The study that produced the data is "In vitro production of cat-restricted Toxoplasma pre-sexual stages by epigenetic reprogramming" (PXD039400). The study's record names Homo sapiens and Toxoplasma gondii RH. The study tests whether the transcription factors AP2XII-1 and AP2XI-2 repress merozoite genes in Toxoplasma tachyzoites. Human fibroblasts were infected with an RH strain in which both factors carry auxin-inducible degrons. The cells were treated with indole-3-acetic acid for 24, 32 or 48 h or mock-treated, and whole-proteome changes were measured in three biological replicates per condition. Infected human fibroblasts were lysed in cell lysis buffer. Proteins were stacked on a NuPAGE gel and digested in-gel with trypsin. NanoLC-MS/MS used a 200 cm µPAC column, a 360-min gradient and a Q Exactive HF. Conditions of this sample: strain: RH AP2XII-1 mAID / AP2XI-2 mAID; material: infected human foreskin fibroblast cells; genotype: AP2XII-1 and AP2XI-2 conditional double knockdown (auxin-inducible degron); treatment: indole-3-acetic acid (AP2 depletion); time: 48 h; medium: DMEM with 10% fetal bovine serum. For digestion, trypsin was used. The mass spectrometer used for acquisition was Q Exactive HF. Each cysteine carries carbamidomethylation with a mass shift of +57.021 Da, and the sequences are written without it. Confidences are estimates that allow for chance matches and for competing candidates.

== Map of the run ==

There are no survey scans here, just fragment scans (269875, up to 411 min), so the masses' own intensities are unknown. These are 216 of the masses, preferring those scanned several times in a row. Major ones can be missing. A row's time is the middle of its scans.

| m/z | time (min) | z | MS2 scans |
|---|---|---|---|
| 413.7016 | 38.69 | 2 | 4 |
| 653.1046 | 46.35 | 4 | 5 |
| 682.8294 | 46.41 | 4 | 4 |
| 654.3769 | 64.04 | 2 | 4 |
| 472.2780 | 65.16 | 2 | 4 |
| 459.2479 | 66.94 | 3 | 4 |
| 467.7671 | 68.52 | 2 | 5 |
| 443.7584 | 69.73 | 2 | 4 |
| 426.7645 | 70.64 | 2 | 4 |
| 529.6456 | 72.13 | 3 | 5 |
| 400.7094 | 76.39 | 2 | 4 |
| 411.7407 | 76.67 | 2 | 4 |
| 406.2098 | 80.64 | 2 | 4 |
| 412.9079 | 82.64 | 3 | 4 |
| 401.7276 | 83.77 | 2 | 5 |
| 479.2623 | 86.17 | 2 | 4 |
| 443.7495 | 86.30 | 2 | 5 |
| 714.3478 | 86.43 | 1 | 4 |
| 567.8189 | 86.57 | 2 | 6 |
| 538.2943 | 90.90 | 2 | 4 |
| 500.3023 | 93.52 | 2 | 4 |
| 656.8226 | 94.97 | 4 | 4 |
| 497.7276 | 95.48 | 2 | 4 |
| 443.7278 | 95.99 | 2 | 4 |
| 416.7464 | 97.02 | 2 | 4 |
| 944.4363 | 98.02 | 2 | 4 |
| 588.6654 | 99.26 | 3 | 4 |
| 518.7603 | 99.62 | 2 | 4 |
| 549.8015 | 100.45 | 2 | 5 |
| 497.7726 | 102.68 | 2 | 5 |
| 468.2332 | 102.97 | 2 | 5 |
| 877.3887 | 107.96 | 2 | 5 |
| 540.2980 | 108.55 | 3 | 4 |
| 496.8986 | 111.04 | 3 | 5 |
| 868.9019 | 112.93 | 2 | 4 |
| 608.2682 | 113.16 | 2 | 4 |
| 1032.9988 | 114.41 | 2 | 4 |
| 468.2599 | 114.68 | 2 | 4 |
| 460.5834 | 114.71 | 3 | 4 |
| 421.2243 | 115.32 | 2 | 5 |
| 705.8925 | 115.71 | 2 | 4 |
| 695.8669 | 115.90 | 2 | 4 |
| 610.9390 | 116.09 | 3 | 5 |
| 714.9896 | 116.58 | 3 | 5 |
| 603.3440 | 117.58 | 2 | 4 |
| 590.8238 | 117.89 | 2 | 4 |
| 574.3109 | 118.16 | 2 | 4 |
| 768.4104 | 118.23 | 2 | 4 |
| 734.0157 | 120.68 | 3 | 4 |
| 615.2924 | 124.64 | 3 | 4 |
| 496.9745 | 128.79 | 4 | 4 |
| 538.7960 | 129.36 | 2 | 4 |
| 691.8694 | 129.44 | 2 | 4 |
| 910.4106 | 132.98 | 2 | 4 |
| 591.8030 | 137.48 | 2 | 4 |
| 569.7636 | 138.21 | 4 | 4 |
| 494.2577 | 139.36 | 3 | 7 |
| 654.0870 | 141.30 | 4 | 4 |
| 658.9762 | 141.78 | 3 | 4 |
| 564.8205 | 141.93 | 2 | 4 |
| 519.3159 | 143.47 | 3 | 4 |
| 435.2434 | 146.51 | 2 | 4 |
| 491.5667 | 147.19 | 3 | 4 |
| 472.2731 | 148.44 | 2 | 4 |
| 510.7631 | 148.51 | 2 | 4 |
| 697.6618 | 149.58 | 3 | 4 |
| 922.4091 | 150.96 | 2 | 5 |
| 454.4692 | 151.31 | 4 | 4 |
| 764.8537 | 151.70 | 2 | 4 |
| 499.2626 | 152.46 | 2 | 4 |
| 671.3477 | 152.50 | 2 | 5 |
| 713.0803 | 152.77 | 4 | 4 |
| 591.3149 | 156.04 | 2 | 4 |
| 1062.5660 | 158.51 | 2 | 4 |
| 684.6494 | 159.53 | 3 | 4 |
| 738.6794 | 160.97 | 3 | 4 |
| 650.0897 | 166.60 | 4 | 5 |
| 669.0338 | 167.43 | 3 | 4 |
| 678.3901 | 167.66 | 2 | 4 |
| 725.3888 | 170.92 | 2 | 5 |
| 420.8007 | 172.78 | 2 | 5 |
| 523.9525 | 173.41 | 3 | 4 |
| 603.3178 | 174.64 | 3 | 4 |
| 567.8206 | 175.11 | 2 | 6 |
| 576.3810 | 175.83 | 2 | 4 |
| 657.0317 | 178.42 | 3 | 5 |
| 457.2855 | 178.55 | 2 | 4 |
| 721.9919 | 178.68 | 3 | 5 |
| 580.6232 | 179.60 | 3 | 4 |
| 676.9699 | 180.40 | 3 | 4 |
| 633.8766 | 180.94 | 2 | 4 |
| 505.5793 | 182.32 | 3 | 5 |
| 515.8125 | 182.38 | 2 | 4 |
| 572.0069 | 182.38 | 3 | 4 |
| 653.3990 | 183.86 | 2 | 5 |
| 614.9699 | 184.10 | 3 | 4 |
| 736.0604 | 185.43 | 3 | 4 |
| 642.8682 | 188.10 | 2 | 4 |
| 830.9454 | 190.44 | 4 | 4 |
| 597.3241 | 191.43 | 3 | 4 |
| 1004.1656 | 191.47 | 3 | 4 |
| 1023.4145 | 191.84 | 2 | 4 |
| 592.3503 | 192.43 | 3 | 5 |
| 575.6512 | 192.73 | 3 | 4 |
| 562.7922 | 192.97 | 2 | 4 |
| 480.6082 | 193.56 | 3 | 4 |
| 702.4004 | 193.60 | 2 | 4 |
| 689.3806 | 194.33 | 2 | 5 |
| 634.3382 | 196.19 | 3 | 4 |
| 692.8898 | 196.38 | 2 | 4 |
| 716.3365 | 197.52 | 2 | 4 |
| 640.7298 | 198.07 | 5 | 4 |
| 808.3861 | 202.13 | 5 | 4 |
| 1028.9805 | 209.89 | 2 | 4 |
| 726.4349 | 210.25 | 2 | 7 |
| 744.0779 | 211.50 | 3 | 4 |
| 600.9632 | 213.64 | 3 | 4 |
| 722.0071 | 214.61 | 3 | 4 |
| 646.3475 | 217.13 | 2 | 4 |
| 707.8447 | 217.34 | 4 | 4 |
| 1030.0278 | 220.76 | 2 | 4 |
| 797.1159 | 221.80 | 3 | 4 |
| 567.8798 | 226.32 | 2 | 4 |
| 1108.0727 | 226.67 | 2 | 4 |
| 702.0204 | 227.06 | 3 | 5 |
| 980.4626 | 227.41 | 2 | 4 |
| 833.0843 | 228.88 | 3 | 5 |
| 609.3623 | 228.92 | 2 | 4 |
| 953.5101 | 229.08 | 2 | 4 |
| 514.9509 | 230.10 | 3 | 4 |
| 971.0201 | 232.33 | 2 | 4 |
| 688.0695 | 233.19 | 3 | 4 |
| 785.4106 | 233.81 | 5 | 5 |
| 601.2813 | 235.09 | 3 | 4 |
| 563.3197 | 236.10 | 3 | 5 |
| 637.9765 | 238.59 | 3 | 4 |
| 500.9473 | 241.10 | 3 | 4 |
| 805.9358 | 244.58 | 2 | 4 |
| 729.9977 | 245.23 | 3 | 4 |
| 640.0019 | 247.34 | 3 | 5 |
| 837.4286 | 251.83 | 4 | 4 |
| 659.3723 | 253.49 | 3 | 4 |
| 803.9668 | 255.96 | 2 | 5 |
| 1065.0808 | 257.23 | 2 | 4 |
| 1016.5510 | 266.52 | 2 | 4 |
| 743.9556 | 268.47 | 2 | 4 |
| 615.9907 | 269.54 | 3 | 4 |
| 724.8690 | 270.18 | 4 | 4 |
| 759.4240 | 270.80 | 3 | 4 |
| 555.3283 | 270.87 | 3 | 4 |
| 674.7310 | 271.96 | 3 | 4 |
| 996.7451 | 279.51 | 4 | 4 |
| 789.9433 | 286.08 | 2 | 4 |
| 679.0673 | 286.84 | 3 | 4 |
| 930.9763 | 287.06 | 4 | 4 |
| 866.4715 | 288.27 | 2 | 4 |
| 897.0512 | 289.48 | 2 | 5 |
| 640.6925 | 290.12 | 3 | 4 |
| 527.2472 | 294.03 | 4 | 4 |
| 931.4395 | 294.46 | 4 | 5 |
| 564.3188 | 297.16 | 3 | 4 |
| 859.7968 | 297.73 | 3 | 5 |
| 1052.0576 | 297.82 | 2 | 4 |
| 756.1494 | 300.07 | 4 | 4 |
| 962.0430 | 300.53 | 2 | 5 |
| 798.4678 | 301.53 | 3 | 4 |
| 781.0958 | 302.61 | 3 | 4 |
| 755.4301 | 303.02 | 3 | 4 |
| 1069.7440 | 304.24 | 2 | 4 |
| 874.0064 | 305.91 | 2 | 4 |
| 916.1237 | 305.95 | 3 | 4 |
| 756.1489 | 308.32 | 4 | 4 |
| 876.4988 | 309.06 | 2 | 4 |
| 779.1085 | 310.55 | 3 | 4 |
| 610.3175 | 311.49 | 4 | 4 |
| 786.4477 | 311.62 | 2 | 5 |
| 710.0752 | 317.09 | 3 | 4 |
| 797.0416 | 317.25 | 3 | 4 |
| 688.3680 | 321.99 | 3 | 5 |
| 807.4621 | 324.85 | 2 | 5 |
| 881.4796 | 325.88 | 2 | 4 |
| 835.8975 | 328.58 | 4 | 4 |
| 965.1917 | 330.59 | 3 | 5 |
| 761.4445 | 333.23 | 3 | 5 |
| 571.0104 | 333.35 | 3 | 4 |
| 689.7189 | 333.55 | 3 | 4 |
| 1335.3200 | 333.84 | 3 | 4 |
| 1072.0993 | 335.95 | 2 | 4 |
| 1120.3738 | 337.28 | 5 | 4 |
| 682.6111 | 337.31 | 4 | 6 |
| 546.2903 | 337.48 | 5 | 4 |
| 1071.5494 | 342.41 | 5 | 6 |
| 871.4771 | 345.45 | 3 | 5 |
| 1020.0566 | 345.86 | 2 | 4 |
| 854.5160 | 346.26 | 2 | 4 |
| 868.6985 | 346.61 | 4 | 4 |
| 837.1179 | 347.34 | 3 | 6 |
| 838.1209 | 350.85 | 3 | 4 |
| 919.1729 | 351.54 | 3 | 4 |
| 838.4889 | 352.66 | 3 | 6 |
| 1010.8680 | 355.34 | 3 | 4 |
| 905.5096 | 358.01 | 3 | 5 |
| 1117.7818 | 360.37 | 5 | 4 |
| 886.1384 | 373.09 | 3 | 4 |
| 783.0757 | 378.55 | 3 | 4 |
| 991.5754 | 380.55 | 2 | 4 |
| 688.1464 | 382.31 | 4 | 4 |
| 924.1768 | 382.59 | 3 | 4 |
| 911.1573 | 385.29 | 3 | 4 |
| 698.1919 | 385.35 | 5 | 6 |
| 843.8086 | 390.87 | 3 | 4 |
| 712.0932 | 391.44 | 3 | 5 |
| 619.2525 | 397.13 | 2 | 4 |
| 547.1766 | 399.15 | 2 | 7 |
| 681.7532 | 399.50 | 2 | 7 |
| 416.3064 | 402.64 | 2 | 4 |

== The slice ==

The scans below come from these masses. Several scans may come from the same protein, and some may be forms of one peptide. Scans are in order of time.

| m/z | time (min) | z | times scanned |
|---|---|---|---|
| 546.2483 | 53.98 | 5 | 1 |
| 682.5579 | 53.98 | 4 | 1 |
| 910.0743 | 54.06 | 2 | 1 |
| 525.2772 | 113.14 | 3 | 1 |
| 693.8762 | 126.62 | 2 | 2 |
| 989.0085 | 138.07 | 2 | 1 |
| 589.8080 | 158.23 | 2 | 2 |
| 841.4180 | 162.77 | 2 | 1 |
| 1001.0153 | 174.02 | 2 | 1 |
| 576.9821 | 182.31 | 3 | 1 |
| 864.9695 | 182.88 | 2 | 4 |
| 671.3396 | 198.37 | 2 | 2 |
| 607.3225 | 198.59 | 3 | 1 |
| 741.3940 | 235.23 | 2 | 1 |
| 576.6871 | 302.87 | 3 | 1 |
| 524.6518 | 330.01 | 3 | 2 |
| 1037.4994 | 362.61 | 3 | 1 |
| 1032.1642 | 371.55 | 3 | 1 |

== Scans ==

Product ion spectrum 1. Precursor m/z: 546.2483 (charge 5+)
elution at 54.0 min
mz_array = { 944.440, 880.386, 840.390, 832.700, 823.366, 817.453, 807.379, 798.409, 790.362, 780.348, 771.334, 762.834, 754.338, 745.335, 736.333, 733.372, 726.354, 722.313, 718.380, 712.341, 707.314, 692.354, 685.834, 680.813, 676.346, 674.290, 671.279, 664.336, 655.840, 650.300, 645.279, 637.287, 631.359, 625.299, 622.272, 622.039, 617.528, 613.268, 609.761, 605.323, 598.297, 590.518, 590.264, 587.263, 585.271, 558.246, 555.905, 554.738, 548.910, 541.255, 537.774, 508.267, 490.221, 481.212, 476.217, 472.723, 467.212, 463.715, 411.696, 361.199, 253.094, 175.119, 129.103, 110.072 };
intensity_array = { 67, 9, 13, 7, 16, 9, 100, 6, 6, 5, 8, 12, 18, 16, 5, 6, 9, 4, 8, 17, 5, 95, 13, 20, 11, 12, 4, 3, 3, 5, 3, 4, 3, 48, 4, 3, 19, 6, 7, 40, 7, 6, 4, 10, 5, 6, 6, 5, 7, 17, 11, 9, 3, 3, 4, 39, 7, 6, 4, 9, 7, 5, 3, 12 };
Likeliest peptide: NQQGARPTDDHEEPAHHDSPFWR (0.99)
From: ribose-phosphate diphosphokinase (BN1205_087410, B9QPX7, Toxoplasma gondii)
What each peak is: H immonium = 110.07; y(1) = 175.12; internal-DH = 253.09; y(2) = 361.20; y(7)-H2O++ = 463.72; y(7)++ = 472.72; b(9)-NH3++ = 476.22; b(5)-H2O = 481.21; y(3) = 508.27; y(8)++ = 541.26; y(13)+++ = 548.91; internal-PAHHD = 558.25; y(14)+++ = 587.26; y(4) = 605.32; y(10)++ = 625.30; internal-PAHHDS = 645.28; y(11)-H2O++ = 680.81; y(5) = 692.35; y(12)-H2O++ = 745.34; y(12)++ = 754.34; y(6)-NH3 = 790.36; y(6) = 807.38; y(14)++ = 880.39; y(7) = 944.44

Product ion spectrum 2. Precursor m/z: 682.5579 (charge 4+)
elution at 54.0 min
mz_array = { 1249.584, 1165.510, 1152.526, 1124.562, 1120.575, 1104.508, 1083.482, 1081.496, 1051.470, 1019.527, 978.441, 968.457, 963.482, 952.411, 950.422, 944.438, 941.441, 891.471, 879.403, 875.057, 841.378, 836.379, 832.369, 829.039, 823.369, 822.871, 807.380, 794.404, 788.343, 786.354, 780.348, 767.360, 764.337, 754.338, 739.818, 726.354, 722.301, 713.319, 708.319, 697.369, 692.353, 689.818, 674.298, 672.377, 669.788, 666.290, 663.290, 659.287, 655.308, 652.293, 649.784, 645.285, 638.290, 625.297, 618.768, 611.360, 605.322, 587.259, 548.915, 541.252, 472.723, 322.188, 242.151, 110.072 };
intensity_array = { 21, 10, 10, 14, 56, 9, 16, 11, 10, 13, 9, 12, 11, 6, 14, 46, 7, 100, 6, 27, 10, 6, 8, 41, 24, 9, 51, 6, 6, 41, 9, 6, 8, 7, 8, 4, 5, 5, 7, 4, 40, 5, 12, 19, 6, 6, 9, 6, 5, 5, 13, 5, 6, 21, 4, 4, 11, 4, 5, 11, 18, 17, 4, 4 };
The same neutral mass as scan 1, at another charge and at about the same time. Recurring here: scan 1's y(6), y(7), y(7)++, y(8)++, y(10)++, y(12)++, y(13)+++ and y(14)+++.
Likeliest peptide: NQQGARPTDDHEEPAHHDSPFWR (0.99)
From: ribose-phosphate diphosphokinase (BN1205_087410, B9QPX7, Toxoplasma gondii)
What each peak is: H immonium = 110.07; y(7)++ = 472.72; y(8)++ = 541.25; y(13)+++ = 548.92; y(14)+++ = 587.26; y(4) = 605.32; y(10)++ = 625.30; y(16)+++ = 659.29; b(12)-H2O++ = 666.29; y(11)++ = 689.82; y(5) = 692.35; b(13)++ = 739.82; y(12)++ = 754.34; y(20)+++ = 786.35; b(14)++ = 788.34; y(6) = 807.38; y(13)++ = 822.87; y(21)+++ = 829.04; y(7) = 944.44; b(17)-NH3++ = 952.41; b(9) = 968.46; y(8) = 1081.50; b(10) = 1083.48; y(9) = 1152.53; y(10) = 1249.58

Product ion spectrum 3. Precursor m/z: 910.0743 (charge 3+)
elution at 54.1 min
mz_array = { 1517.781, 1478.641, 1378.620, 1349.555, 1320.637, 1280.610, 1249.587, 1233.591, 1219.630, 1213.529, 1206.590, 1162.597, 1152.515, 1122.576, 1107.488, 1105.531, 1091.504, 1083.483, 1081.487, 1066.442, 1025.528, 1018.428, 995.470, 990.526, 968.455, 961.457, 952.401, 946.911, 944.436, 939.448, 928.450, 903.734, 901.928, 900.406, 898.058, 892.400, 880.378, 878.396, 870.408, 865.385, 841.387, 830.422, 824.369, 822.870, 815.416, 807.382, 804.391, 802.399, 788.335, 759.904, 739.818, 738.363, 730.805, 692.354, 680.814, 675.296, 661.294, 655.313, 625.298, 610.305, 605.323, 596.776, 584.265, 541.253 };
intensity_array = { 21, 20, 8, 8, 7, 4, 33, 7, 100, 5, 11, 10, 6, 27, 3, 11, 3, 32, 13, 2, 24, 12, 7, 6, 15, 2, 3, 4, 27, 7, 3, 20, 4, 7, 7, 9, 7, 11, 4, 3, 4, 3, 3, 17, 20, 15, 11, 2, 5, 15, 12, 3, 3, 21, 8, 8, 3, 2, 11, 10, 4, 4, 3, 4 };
Likeliest peptide: NQQGARPTDDHEEPAHHDSPFWR as its M+1 isotope (0.90)
From: ribose-phosphate diphosphokinase (BN1205_087410, B9QPX7, Toxoplasma gondii)
What each peak is: y(8)++ = 541.25; y(4) = 605.32; y(10)++ = 625.30; b(12)++ = 675.30; y(11)-H2O++ = 680.81; y(5) = 692.35; b(13)-H2O++ = 730.81; b(13)++ = 739.82; b(14)++ = 788.34; y(6) = 807.38; y(13)++ = 822.87; y(14)++ = 880.38; b(16)++ = 892.40; parent-H2O+++ = 903.73; y(7) = 944.44; b(17)-NH3++ = 952.40; b(9) = 968.46; b(18)++ = 1018.43; b(10)-NH3 = 1066.44; y(8) = 1081.49; b(10) = 1083.48; y(9) = 1152.52; y(10) = 1249.59; y(11) = 1378.62; b(13) = 1478.64

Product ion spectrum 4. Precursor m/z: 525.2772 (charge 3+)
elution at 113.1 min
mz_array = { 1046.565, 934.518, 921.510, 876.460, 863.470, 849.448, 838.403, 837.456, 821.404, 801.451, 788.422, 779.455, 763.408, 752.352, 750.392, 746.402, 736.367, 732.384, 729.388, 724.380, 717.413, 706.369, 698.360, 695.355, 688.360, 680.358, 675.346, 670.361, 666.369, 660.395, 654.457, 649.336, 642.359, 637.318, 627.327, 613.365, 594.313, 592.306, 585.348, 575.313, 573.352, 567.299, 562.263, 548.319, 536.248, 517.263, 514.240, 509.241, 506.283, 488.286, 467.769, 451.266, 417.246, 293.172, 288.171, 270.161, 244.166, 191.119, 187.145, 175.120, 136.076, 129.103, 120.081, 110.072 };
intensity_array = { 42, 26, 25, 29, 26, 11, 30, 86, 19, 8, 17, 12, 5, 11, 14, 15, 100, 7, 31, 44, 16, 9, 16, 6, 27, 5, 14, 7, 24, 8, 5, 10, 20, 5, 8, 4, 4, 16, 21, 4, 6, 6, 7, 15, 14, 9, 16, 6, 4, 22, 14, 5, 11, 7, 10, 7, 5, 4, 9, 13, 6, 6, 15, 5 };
Likeliest peptide: AFATHGLFSGPAIER (0.99)
From: ribose-phosphate diphosphokinase (BN1205_087410, B9QPX7, Toxoplasma gondii)
What each peak is: H immonium = 110.07; F immonium = 120.08; y(1) = 175.12; a(2) = 191.12; y(5)++ = 293.17; y(3) = 417.25; y(4) = 488.29; y(6) = 642.36; b(7)-H2O = 680.36; b(7) = 698.36; y(7) = 729.39; y(8) = 876.46; y(10) = 1046.57

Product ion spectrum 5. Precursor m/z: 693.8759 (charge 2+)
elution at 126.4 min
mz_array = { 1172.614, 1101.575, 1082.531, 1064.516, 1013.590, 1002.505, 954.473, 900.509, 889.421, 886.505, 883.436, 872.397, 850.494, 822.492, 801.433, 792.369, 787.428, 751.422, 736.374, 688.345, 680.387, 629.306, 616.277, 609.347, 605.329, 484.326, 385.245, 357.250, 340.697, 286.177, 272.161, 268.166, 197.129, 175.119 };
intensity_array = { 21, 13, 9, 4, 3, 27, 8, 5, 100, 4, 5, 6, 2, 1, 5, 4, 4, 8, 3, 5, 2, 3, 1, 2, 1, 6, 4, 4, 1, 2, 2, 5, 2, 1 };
Likeliest peptide: ITAVIPYYGYAR (0.99)
From: ribose-phosphate diphosphokinase (BN1205_087410, B9QPX7, Toxoplasma gondii)
What each peak is: y(1) = 175.12; b(2)-H2O = 197.13; b(3)-H2O = 268.17; internal-TAV = 272.16; b(3) = 286.18; a(4) = 357.25; b(4) = 385.25; y(5) = 629.31; y(6) = 792.37; y(7)-NH3 = 872.40; y(7) = 889.42; y(8) = 1002.51; y(9) = 1101.58; y(10) = 1172.61
Apparently also in the isolation window: RNPAAVAAVESEVSTDPIVR, 3+, precursor 694.37. Ions: y(4) = 484.33; b(6) = 609.35; b(7) = 680.39; b(8) = 751.42; y(7) = 787.43; b(9) = 850.49; y(8) = 886.51

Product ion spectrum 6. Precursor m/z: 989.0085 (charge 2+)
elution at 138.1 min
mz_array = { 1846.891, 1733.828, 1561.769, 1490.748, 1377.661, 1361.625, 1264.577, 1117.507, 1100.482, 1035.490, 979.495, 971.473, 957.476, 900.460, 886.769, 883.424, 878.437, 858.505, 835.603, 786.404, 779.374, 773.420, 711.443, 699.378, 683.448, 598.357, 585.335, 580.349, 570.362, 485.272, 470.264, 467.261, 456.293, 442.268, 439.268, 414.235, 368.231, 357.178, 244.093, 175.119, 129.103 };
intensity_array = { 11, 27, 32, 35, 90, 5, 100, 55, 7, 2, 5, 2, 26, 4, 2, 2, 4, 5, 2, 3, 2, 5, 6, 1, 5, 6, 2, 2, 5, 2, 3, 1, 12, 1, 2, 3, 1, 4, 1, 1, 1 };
Likeliest peptide: KLGDALLFCGNSNEPLAR as its M+2 isotope (0.99)
From: ribose-phosphate diphosphokinase (BN1205_087410, B9QPX7, Toxoplasma gondii)
What each peak is: y(1) = 175.12; internal-NE = 244.09; internal-LGDA = 357.18; b(4) = 414.24; y(4)-NH3 = 439.27; y(4) = 456.29; b(5)-H2O = 467.26; b(5) = 485.27; a(6) = 570.36; b(6)-H2O = 580.35; y(5) = 585.34; b(6) = 598.36; a(7) = 683.45; y(6) = 699.38; b(7) = 711.44; y(7) = 786.40; b(8) = 858.51; y(8)-NH3 = 883.42; y(8) = 900.46; y(9) = 957.48; parent-NH3++ = 979.50; y(10)-NH3 = 1100.48; y(10) = 1117.51; y(11) = 1264.58; y(12) = 1377.66; y(13) = 1490.75; y(14) = 1561.77; y(16) = 1733.83

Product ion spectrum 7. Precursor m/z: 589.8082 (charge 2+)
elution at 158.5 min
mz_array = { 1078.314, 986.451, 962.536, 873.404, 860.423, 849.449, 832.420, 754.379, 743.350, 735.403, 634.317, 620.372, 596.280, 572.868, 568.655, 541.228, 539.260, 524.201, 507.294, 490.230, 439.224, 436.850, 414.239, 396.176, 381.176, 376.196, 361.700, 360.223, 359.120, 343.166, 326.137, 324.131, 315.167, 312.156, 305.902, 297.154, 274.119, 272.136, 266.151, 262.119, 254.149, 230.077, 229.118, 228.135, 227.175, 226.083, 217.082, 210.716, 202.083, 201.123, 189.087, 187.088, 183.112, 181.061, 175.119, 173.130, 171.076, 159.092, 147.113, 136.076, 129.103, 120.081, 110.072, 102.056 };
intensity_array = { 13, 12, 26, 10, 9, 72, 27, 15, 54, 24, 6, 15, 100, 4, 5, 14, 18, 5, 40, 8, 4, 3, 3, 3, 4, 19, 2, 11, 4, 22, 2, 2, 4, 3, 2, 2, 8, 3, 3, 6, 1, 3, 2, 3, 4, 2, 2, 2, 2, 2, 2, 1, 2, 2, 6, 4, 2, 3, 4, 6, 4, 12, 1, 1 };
Likeliest peptide: ESLNDLFNVK (0.99)
From: ribose-phosphate diphosphokinase (BN1205_087410, B9QPX7, Toxoplasma gondii)
What each peak is: a(1) = 102.06; F immonium = 120.08; y(1)-H2O = 129.10; y(1) = 147.11; a(2) = 189.09; b(2) = 217.08; internal-SLN-H2O = 297.15; b(3)-H2O = 312.16; internal-SLN = 315.17; y(3) = 360.22; internal-NDLF = 490.23; y(4) = 507.29; b(5)-H2O = 541.23; y(5) = 620.37; y(6) = 735.40; y(7)-NH3 = 832.42; y(7) = 849.45; y(8) = 962.54
Apparently also in the isolation window: LISWYDNEFGYSNR, 3+, precursor 588.61. Ions: y(1) = 175.12; b(2) = 227.18; y(3) = 376.20; y(4) = 539.26; y(5) = 596.28; y(6) = 743.35

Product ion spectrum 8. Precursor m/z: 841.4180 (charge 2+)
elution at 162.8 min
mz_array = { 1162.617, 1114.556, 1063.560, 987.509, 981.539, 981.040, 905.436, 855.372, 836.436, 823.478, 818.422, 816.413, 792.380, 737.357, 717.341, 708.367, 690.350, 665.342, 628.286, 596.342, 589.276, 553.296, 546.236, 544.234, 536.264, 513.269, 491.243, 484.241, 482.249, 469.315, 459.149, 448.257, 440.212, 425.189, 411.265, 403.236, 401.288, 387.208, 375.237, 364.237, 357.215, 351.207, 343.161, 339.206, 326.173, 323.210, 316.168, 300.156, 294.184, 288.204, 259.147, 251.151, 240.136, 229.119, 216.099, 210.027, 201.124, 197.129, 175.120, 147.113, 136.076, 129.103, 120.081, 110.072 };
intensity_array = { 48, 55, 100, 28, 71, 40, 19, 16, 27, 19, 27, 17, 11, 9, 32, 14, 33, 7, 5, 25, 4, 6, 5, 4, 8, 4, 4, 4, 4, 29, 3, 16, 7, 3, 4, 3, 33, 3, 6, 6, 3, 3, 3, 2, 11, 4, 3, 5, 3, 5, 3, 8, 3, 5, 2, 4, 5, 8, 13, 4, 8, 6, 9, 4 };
Likeliest peptide: FADGEVNIQFADSLR (0.99)
From: ribose-phosphate diphosphokinase (BN1205_087410, B9QPX7, Toxoplasma gondii)
What each peak is: F immonium = 120.08; y(1) = 175.12; y(2) = 288.20; internal-EVN = 343.16; y(3) = 375.24; y(6)-H2O = 690.35; y(6) = 708.37; y(7)-H2O = 818.42; y(7) = 836.44; y(9) = 1063.56; y(10) = 1162.62

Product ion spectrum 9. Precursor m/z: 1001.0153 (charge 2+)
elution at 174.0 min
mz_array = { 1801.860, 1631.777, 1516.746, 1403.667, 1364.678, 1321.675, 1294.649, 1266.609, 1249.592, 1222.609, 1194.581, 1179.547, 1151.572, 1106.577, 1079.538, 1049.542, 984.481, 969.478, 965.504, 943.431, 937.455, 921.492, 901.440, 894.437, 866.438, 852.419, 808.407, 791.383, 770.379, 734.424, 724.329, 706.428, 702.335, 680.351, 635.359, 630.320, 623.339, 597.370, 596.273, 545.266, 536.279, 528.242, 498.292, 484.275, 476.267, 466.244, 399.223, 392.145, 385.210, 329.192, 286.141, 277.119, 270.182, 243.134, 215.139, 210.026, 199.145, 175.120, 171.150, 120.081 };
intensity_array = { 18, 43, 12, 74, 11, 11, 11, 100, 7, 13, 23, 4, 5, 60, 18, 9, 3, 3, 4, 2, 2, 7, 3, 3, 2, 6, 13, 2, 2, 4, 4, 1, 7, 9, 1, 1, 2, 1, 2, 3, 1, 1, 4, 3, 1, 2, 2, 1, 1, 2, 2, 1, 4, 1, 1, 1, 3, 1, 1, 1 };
Likeliest peptide: VVAVDLHCGQIQGFFGPR as its M+1 isotope (0.99)
From: ribose-phosphate diphosphokinase (BN1205_087410, B9QPX7, Toxoplasma gondii)
What each peak is: F immonium = 120.08; a(2) = 171.15; y(1) = 175.12; b(2) = 199.15; b(3) = 270.18; internal-AVD = 286.14; y(3) = 329.19; internal-VAVD = 385.21; internal-AVDL = 399.22; y(4) = 476.27; b(5) = 484.28; b(6) = 597.37; y(5) = 623.34; y(6) = 680.35; y(12)++ = 702.34; a(7) = 706.43; b(7) = 734.42; y(7)-NH3 = 791.38; y(7) = 808.41; b(8) = 894.44; y(16)++ = 901.44; y(8) = 921.49; y(9) = 1049.54; b(10) = 1079.54; y(10) = 1106.58; y(11)-NH3 = 1249.59; y(11) = 1266.61; y(12) = 1403.67; y(13) = 1516.75; y(14) = 1631.78; y(16) = 1801.86

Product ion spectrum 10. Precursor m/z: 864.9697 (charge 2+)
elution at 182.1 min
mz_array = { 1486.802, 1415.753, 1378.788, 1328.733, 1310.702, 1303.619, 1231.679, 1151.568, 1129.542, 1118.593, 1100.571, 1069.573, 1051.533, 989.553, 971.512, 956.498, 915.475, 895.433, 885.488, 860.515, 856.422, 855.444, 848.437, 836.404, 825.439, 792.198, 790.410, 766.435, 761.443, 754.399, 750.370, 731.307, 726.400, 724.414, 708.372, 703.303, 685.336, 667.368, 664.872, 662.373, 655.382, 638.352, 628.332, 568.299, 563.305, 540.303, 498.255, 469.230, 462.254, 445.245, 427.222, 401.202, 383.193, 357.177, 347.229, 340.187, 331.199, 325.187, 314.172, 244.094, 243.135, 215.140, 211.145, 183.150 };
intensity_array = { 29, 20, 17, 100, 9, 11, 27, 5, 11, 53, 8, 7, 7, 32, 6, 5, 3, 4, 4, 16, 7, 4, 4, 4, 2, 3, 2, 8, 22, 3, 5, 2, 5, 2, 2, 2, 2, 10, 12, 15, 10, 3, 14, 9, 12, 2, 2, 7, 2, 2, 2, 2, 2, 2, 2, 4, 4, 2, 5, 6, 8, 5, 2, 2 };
Likeliest peptide: IEASPLEEVVVTDSIK (0.99)
From: ribose-phosphate diphosphokinase (BN1205_087410, B9QPX7, Toxoplasma gondii)
What each peak is: internal-PL-CO = 183.15; internal-PL = 211.15; a(2) = 215.14; b(2) = 243.14; b(3) = 314.17; internal-PLE = 340.19; y(3) = 347.23; b(4)-H2O = 383.19; b(4) = 401.20; internal-SPLE = 427.22; y(4) = 462.25; internal-PLEE = 469.23; b(5) = 498.26; y(5) = 563.31; internal-PLEEV = 568.30; y(6) = 662.37; y(12)++ = 664.87; internal-PLEEVV = 667.37; y(7) = 761.44; y(8) = 860.52; y(9) = 989.55; y(10)-H2O = 1100.57; y(10) = 1118.59; y(11) = 1231.68; y(12) = 1328.73; y(13) = 1415.75; y(14) = 1486.80

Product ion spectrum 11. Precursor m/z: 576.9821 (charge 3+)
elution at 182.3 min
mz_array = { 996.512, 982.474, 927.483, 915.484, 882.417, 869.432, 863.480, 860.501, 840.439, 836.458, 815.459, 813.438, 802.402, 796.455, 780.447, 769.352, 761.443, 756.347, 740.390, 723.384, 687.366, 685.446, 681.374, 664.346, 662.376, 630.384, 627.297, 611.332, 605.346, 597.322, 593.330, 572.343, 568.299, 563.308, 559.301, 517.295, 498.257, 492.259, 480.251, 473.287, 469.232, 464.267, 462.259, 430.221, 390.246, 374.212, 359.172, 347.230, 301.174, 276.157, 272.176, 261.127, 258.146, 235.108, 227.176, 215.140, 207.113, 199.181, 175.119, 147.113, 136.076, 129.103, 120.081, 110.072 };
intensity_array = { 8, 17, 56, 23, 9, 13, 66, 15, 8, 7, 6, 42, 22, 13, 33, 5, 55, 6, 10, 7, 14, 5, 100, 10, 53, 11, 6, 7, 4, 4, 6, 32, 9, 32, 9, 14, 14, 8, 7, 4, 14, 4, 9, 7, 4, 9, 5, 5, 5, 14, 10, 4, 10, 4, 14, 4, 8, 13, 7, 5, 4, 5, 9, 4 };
Same neutral mass as scan 10, in a different charge state and at about the same time. Shared peaks include scan 10's b(5), y(3), y(4), y(5), y(6), y(7) and y(8).
Likeliest peptide: IEASPLEEVVVTDSIK (0.98)
From: ribose-phosphate diphosphokinase (BN1205_087410, B9QPX7, Toxoplasma gondii)
What each peak is: y(1)-H2O = 129.10; y(1) = 147.11; a(2) = 215.14; y(3) = 347.23; y(4) = 462.26; internal-PLEE = 469.23; b(5)-H2O = 480.25; b(5) = 498.26; y(5) = 563.31; internal-PLEEV = 568.30; b(6)-H2O = 593.33; b(6) = 611.33; y(6) = 662.38; b(7) = 740.39; y(7) = 761.44; y(8) = 860.50; b(8) = 869.43

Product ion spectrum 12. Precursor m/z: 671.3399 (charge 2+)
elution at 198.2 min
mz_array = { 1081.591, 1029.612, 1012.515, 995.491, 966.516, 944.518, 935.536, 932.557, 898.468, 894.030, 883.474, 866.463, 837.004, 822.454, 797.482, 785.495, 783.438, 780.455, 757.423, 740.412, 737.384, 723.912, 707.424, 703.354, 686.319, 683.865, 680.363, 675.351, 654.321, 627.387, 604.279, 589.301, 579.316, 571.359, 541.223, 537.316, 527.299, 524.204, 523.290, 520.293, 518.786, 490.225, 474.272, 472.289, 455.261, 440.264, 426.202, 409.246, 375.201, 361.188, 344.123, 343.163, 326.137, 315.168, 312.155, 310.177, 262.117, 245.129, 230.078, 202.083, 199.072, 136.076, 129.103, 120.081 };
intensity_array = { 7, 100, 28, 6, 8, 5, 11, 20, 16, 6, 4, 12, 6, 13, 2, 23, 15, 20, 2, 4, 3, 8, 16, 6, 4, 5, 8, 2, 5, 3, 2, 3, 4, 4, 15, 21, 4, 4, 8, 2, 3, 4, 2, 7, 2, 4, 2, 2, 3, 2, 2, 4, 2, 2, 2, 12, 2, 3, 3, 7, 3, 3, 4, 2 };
Compared with scan 7, this peptide measures about 163.06 Da heavier. Moved by the same mass: scan 7's y(1) to 310.18 (y(2) here), y(3) to 523.29 (y(4) here), y(5) to 783.44 (y(6) here), y(6) to 898.47 (y(7) here), y(7) to 1012.52 (y(8) here).
Likeliest peptide: ESLNDLFNVKY (0.99)
From: ribose-phosphate diphosphokinase (BN1205_087410, B9QPX7, Toxoplasma gondii)
What each peak is: F immonium = 120.08; Y immonium = 136.08; b(2)-H2O = 199.07; y(2) = 310.18; b(3)-H2O = 312.16; internal-SLN = 315.17; internal-LND = 343.16; internal-FNV = 361.19; internal-LFN = 375.20; y(3) = 409.25; b(4)-H2O = 426.20; internal-LFNV = 474.27; y(4) = 523.29; b(5)-H2O = 541.22; y(6) = 783.44; y(7) = 898.47; y(8)-NH3 = 995.49; y(8) = 1012.52

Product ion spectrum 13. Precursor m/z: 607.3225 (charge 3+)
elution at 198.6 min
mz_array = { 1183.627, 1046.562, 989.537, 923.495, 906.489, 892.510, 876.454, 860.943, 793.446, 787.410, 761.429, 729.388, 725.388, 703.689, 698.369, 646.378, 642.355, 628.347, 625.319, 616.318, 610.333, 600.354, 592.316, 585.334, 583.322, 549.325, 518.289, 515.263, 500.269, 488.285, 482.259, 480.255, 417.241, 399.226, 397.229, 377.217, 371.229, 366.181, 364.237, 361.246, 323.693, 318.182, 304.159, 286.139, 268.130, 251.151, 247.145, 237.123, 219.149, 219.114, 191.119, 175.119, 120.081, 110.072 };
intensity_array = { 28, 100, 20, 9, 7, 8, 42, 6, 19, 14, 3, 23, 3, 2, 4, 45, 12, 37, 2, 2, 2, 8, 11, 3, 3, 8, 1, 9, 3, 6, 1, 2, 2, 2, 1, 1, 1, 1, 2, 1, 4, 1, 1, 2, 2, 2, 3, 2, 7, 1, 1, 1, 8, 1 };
Against scan 4, this peptide measures about 246.14 Da heavier. Recurring here: scan 4's y(1), y(3), y(4), y(6), y(7), y(8) and y(10).
Likeliest peptide: VFAFATHGLFSGPAIER (0.99)
From: ribose-phosphate diphosphokinase (BN1205_087410, B9QPX7, Toxoplasma gondii)
What each peak is: H immonium = 110.07; F immonium = 120.08; y(1) = 175.12; internal-FA-CO = 191.12; internal-FA = 219.11; a(2) = 219.15; b(2) = 247.15; y(2) = 304.16; b(3) = 318.18; internal-FAF = 366.18; y(3) = 417.24; y(4) = 488.29; y(10)-NH3++ = 515.26; y(5) = 585.33; y(11)++ = 592.32; y(6)-NH3 = 625.32; y(6) = 642.36; y(7) = 729.39; y(15)++ = 787.41; y(16)++ = 860.94; y(8) = 876.45; y(9) = 989.54; y(10) = 1046.56; y(11) = 1183.63

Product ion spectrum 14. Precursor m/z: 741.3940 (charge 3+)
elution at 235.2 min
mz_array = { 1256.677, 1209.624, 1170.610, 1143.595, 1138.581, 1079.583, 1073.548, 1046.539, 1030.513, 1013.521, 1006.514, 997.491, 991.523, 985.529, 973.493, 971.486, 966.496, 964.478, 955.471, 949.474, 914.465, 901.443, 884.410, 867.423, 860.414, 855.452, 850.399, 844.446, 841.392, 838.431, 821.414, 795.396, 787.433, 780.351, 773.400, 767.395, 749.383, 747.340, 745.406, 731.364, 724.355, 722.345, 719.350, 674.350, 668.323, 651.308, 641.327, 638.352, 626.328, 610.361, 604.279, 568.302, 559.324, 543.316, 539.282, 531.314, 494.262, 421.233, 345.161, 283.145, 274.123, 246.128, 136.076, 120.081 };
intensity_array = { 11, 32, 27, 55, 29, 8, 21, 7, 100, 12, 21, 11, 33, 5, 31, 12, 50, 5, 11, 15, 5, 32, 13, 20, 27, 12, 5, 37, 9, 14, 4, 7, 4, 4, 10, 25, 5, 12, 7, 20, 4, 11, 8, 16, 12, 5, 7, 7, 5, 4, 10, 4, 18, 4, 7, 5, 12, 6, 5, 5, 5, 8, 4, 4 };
Likeliest peptide: VPVDNLEAQIIGLEYFHHK (0.99)
From: ribose-phosphate diphosphokinase (BN1205_087410, B9QPX7, Toxoplasma gondii)
What each peak is: F immonium = 120.08; Y immonium = 136.08; y(3) = 421.23; internal-PVDNL = 539.28; y(4) = 568.30; a(6) = 610.36; b(6) = 638.35; internal-PVDNLE = 668.32; y(5) = 731.36; b(7)-H2O = 749.38; b(7) = 767.40; b(8)-NH3 = 821.41; b(8) = 838.43; y(6) = 860.41; b(9)-NH3 = 949.47; y(7)-H2O = 955.47; b(9) = 966.50; y(7) = 973.49; y(17)++ = 1013.52; y(8) = 1030.51; b(10) = 1079.58; y(9) = 1143.60; y(10) = 1256.68

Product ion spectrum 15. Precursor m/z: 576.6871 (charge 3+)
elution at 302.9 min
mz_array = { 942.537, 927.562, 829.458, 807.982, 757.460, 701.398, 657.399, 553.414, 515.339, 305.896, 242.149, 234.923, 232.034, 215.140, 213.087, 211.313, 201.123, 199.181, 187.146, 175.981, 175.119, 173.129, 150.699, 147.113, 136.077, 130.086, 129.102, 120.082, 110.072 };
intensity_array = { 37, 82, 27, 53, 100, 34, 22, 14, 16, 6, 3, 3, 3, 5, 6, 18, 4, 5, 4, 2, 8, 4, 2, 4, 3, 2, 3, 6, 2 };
Likeliest peptide: ITSLSISVLLADAIRR (0.90)
From: ribose-phosphate diphosphokinase (BN1205_087410, B9QPX7, Toxoplasma gondii)
What each peak is: internal-SL-CO = 173.13; y(1) = 175.12; a(2) = 187.15; internal-SL = 201.12; b(2) = 215.14; y(4) = 515.34; y(12)++ = 657.40; y(6) = 701.40; y(14)++ = 757.46; y(15)++ = 807.98; y(8) = 927.56

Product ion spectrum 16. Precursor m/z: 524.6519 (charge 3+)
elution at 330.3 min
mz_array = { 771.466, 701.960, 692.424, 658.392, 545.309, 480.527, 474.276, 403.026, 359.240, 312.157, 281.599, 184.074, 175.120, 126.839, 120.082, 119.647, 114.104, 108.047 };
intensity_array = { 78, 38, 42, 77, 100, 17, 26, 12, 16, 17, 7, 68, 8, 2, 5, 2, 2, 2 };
Compared with scan 15, this peptide measures about 156.11 Da lighter. The peaks in common include scan 15's y(1). Shifted by that mass: scan 15's y(4) to 359.24 (y(3) here), y(8) to 771.47 (y(7) here).
Likeliest peptide: ITSLSISVLLADAIR (0.90)
From: ribose-phosphate diphosphokinase (BN1205_087410, B9QPX7, Toxoplasma gondii)
What each peak is: y(1) = 175.12; y(3) = 359.24; y(4) = 474.28; y(5) = 545.31; y(6) = 658.39; y(7) = 771.47

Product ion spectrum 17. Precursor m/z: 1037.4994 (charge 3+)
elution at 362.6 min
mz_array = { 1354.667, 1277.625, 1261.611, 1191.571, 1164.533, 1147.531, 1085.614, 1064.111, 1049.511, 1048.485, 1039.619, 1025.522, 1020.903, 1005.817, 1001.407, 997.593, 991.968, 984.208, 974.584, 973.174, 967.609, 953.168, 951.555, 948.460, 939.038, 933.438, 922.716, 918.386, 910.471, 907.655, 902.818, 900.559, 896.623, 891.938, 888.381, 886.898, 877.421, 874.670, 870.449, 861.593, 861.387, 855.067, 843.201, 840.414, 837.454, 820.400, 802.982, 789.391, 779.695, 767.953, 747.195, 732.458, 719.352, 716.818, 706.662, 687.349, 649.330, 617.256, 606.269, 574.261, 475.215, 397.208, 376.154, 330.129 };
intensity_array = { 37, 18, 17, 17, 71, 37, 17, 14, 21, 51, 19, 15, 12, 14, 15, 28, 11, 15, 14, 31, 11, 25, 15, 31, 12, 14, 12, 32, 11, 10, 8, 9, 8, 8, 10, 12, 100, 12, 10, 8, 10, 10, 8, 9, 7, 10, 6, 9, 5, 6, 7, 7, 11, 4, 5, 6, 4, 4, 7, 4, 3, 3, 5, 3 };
Likeliest peptide: M(+15.99)DLVGSVAGSDVIIVDDMIDTAGTLCEAAR (0.90)
From: ribose-phosphate diphosphokinase (BN1205_087410, B9QPX7, Toxoplasma gondii)
What each peak is: internal-VDD = 330.13; b(3) = 376.15; y(11)-NH3++ = 574.26; y(5) = 606.27; y(6) = 719.35; y(7) = 820.40; y(8) = 877.42; b(10) = 933.44; y(9) = 948.46; y(10) = 1049.51; b(12) = 1147.53; y(11) = 1164.53; y(12) = 1277.63

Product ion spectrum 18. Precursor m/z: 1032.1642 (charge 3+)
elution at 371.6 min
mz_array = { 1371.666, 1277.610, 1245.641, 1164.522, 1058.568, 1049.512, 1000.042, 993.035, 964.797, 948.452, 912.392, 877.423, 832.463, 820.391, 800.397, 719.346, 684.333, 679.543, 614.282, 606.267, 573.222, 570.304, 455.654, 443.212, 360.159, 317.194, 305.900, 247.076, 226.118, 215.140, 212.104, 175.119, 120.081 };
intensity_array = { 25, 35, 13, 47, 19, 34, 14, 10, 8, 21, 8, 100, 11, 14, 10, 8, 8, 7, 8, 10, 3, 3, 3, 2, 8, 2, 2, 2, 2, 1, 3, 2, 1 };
Against scan 17, the neutral mass is about 16.01 Da lighter. Recurring here: scan 17's y(5), y(6), y(7), y(8), y(9), y(10), y(11) and y(12). Moved by the same mass: that scan's b(3) to 360.16.
Likeliest peptide: MDLVGSVAGSDVIIVDDMIDTAGTLCEAAR (0.90)
From: ribose-phosphate diphosphokinase (BN1205_087410, B9QPX7, Toxoplasma gondii)
What each peak is: y(1) = 175.12; internal-TL = 215.14; b(2) = 247.08; y(3) = 317.19; b(3) = 360.16; internal-IVDD = 443.21; y(5) = 606.27; b(7)-H2O = 684.33; y(6) = 719.35; y(7) = 820.39; y(8) = 877.42; y(9) = 948.45; y(10) = 1049.51; y(11) = 1164.52; y(12) = 1277.61

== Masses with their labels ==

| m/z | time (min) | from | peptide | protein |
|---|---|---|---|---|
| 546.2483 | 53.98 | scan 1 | NQQGARPTDDHEEPAHHDSPFWR | ribose-phosphate diphosphokinase (B9QPX7) |
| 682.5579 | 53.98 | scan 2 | NQQGARPTDDHEEPAHHDSPFWR | ribose-phosphate diphosphokinase (B9QPX7) |
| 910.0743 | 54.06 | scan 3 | NQQGARPTDDHEEPAHHDSPFWR as its M+1 isotope | ribose-phosphate diphosphokinase (B9QPX7) |
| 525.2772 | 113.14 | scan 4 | AFATHGLFSGPAIER | ribose-phosphate diphosphokinase (B9QPX7) |
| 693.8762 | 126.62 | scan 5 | ITAVIPYYGYAR | ribose-phosphate diphosphokinase (B9QPX7) |
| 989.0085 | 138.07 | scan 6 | KLGDALLFCGNSNEPLAR as its M+2 isotope | ribose-phosphate diphosphokinase (B9QPX7) |
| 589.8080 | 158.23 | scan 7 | ESLNDLFNVK | ribose-phosphate diphosphokinase (B9QPX7) |
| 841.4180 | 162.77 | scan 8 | FADGEVNIQFADSLR | ribose-phosphate diphosphokinase (B9QPX7) |
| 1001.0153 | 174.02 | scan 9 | VVAVDLHCGQIQGFFGPR as its M+1 isotope | ribose-phosphate diphosphokinase (B9QPX7) |
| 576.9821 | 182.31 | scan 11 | IEASPLEEVVVTDSIK | ribose-phosphate diphosphokinase (B9QPX7) |
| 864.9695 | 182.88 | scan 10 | IEASPLEEVVVTDSIK | ribose-phosphate diphosphokinase (B9QPX7) |
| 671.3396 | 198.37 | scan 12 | ESLNDLFNVKY | ribose-phosphate diphosphokinase (B9QPX7) |
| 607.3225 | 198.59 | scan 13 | VFAFATHGLFSGPAIER | ribose-phosphate diphosphokinase (B9QPX7) |
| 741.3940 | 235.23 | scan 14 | VPVDNLEAQIIGLEYFHHK | ribose-phosphate diphosphokinase (B9QPX7) |
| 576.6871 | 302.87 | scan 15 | ITSLSISVLLADAIRR | ribose-phosphate diphosphokinase (B9QPX7) |
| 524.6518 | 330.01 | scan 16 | ITSLSISVLLADAIR | ribose-phosphate diphosphokinase (B9QPX7) |
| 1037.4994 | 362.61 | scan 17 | M(+15.99)DLVGSVAGSDVIIVDDMIDTAGTLCEAAR | ribose-phosphate diphosphokinase (B9QPX7) |
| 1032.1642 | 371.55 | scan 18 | MDLVGSVAGSDVIIVDDMIDTAGTLCEAAR | ribose-phosphate diphosphokinase (B9QPX7) |

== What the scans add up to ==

- Scans 1, 2, 3, 4, 5, 6, 7, 8, 9, 10, 11, 12, 13, 14, 15, 16, 17 and 18: 14 peptides of ribose-phosphate diphosphokinase (BN1205_087410, B9QPX7, Toxoplasma gondii). These scans cover residues 202-224, 234-251, 269-283, 319-330, 358-394, 445-474, 484-516, 527-542 and 547-557 of its 557 residues.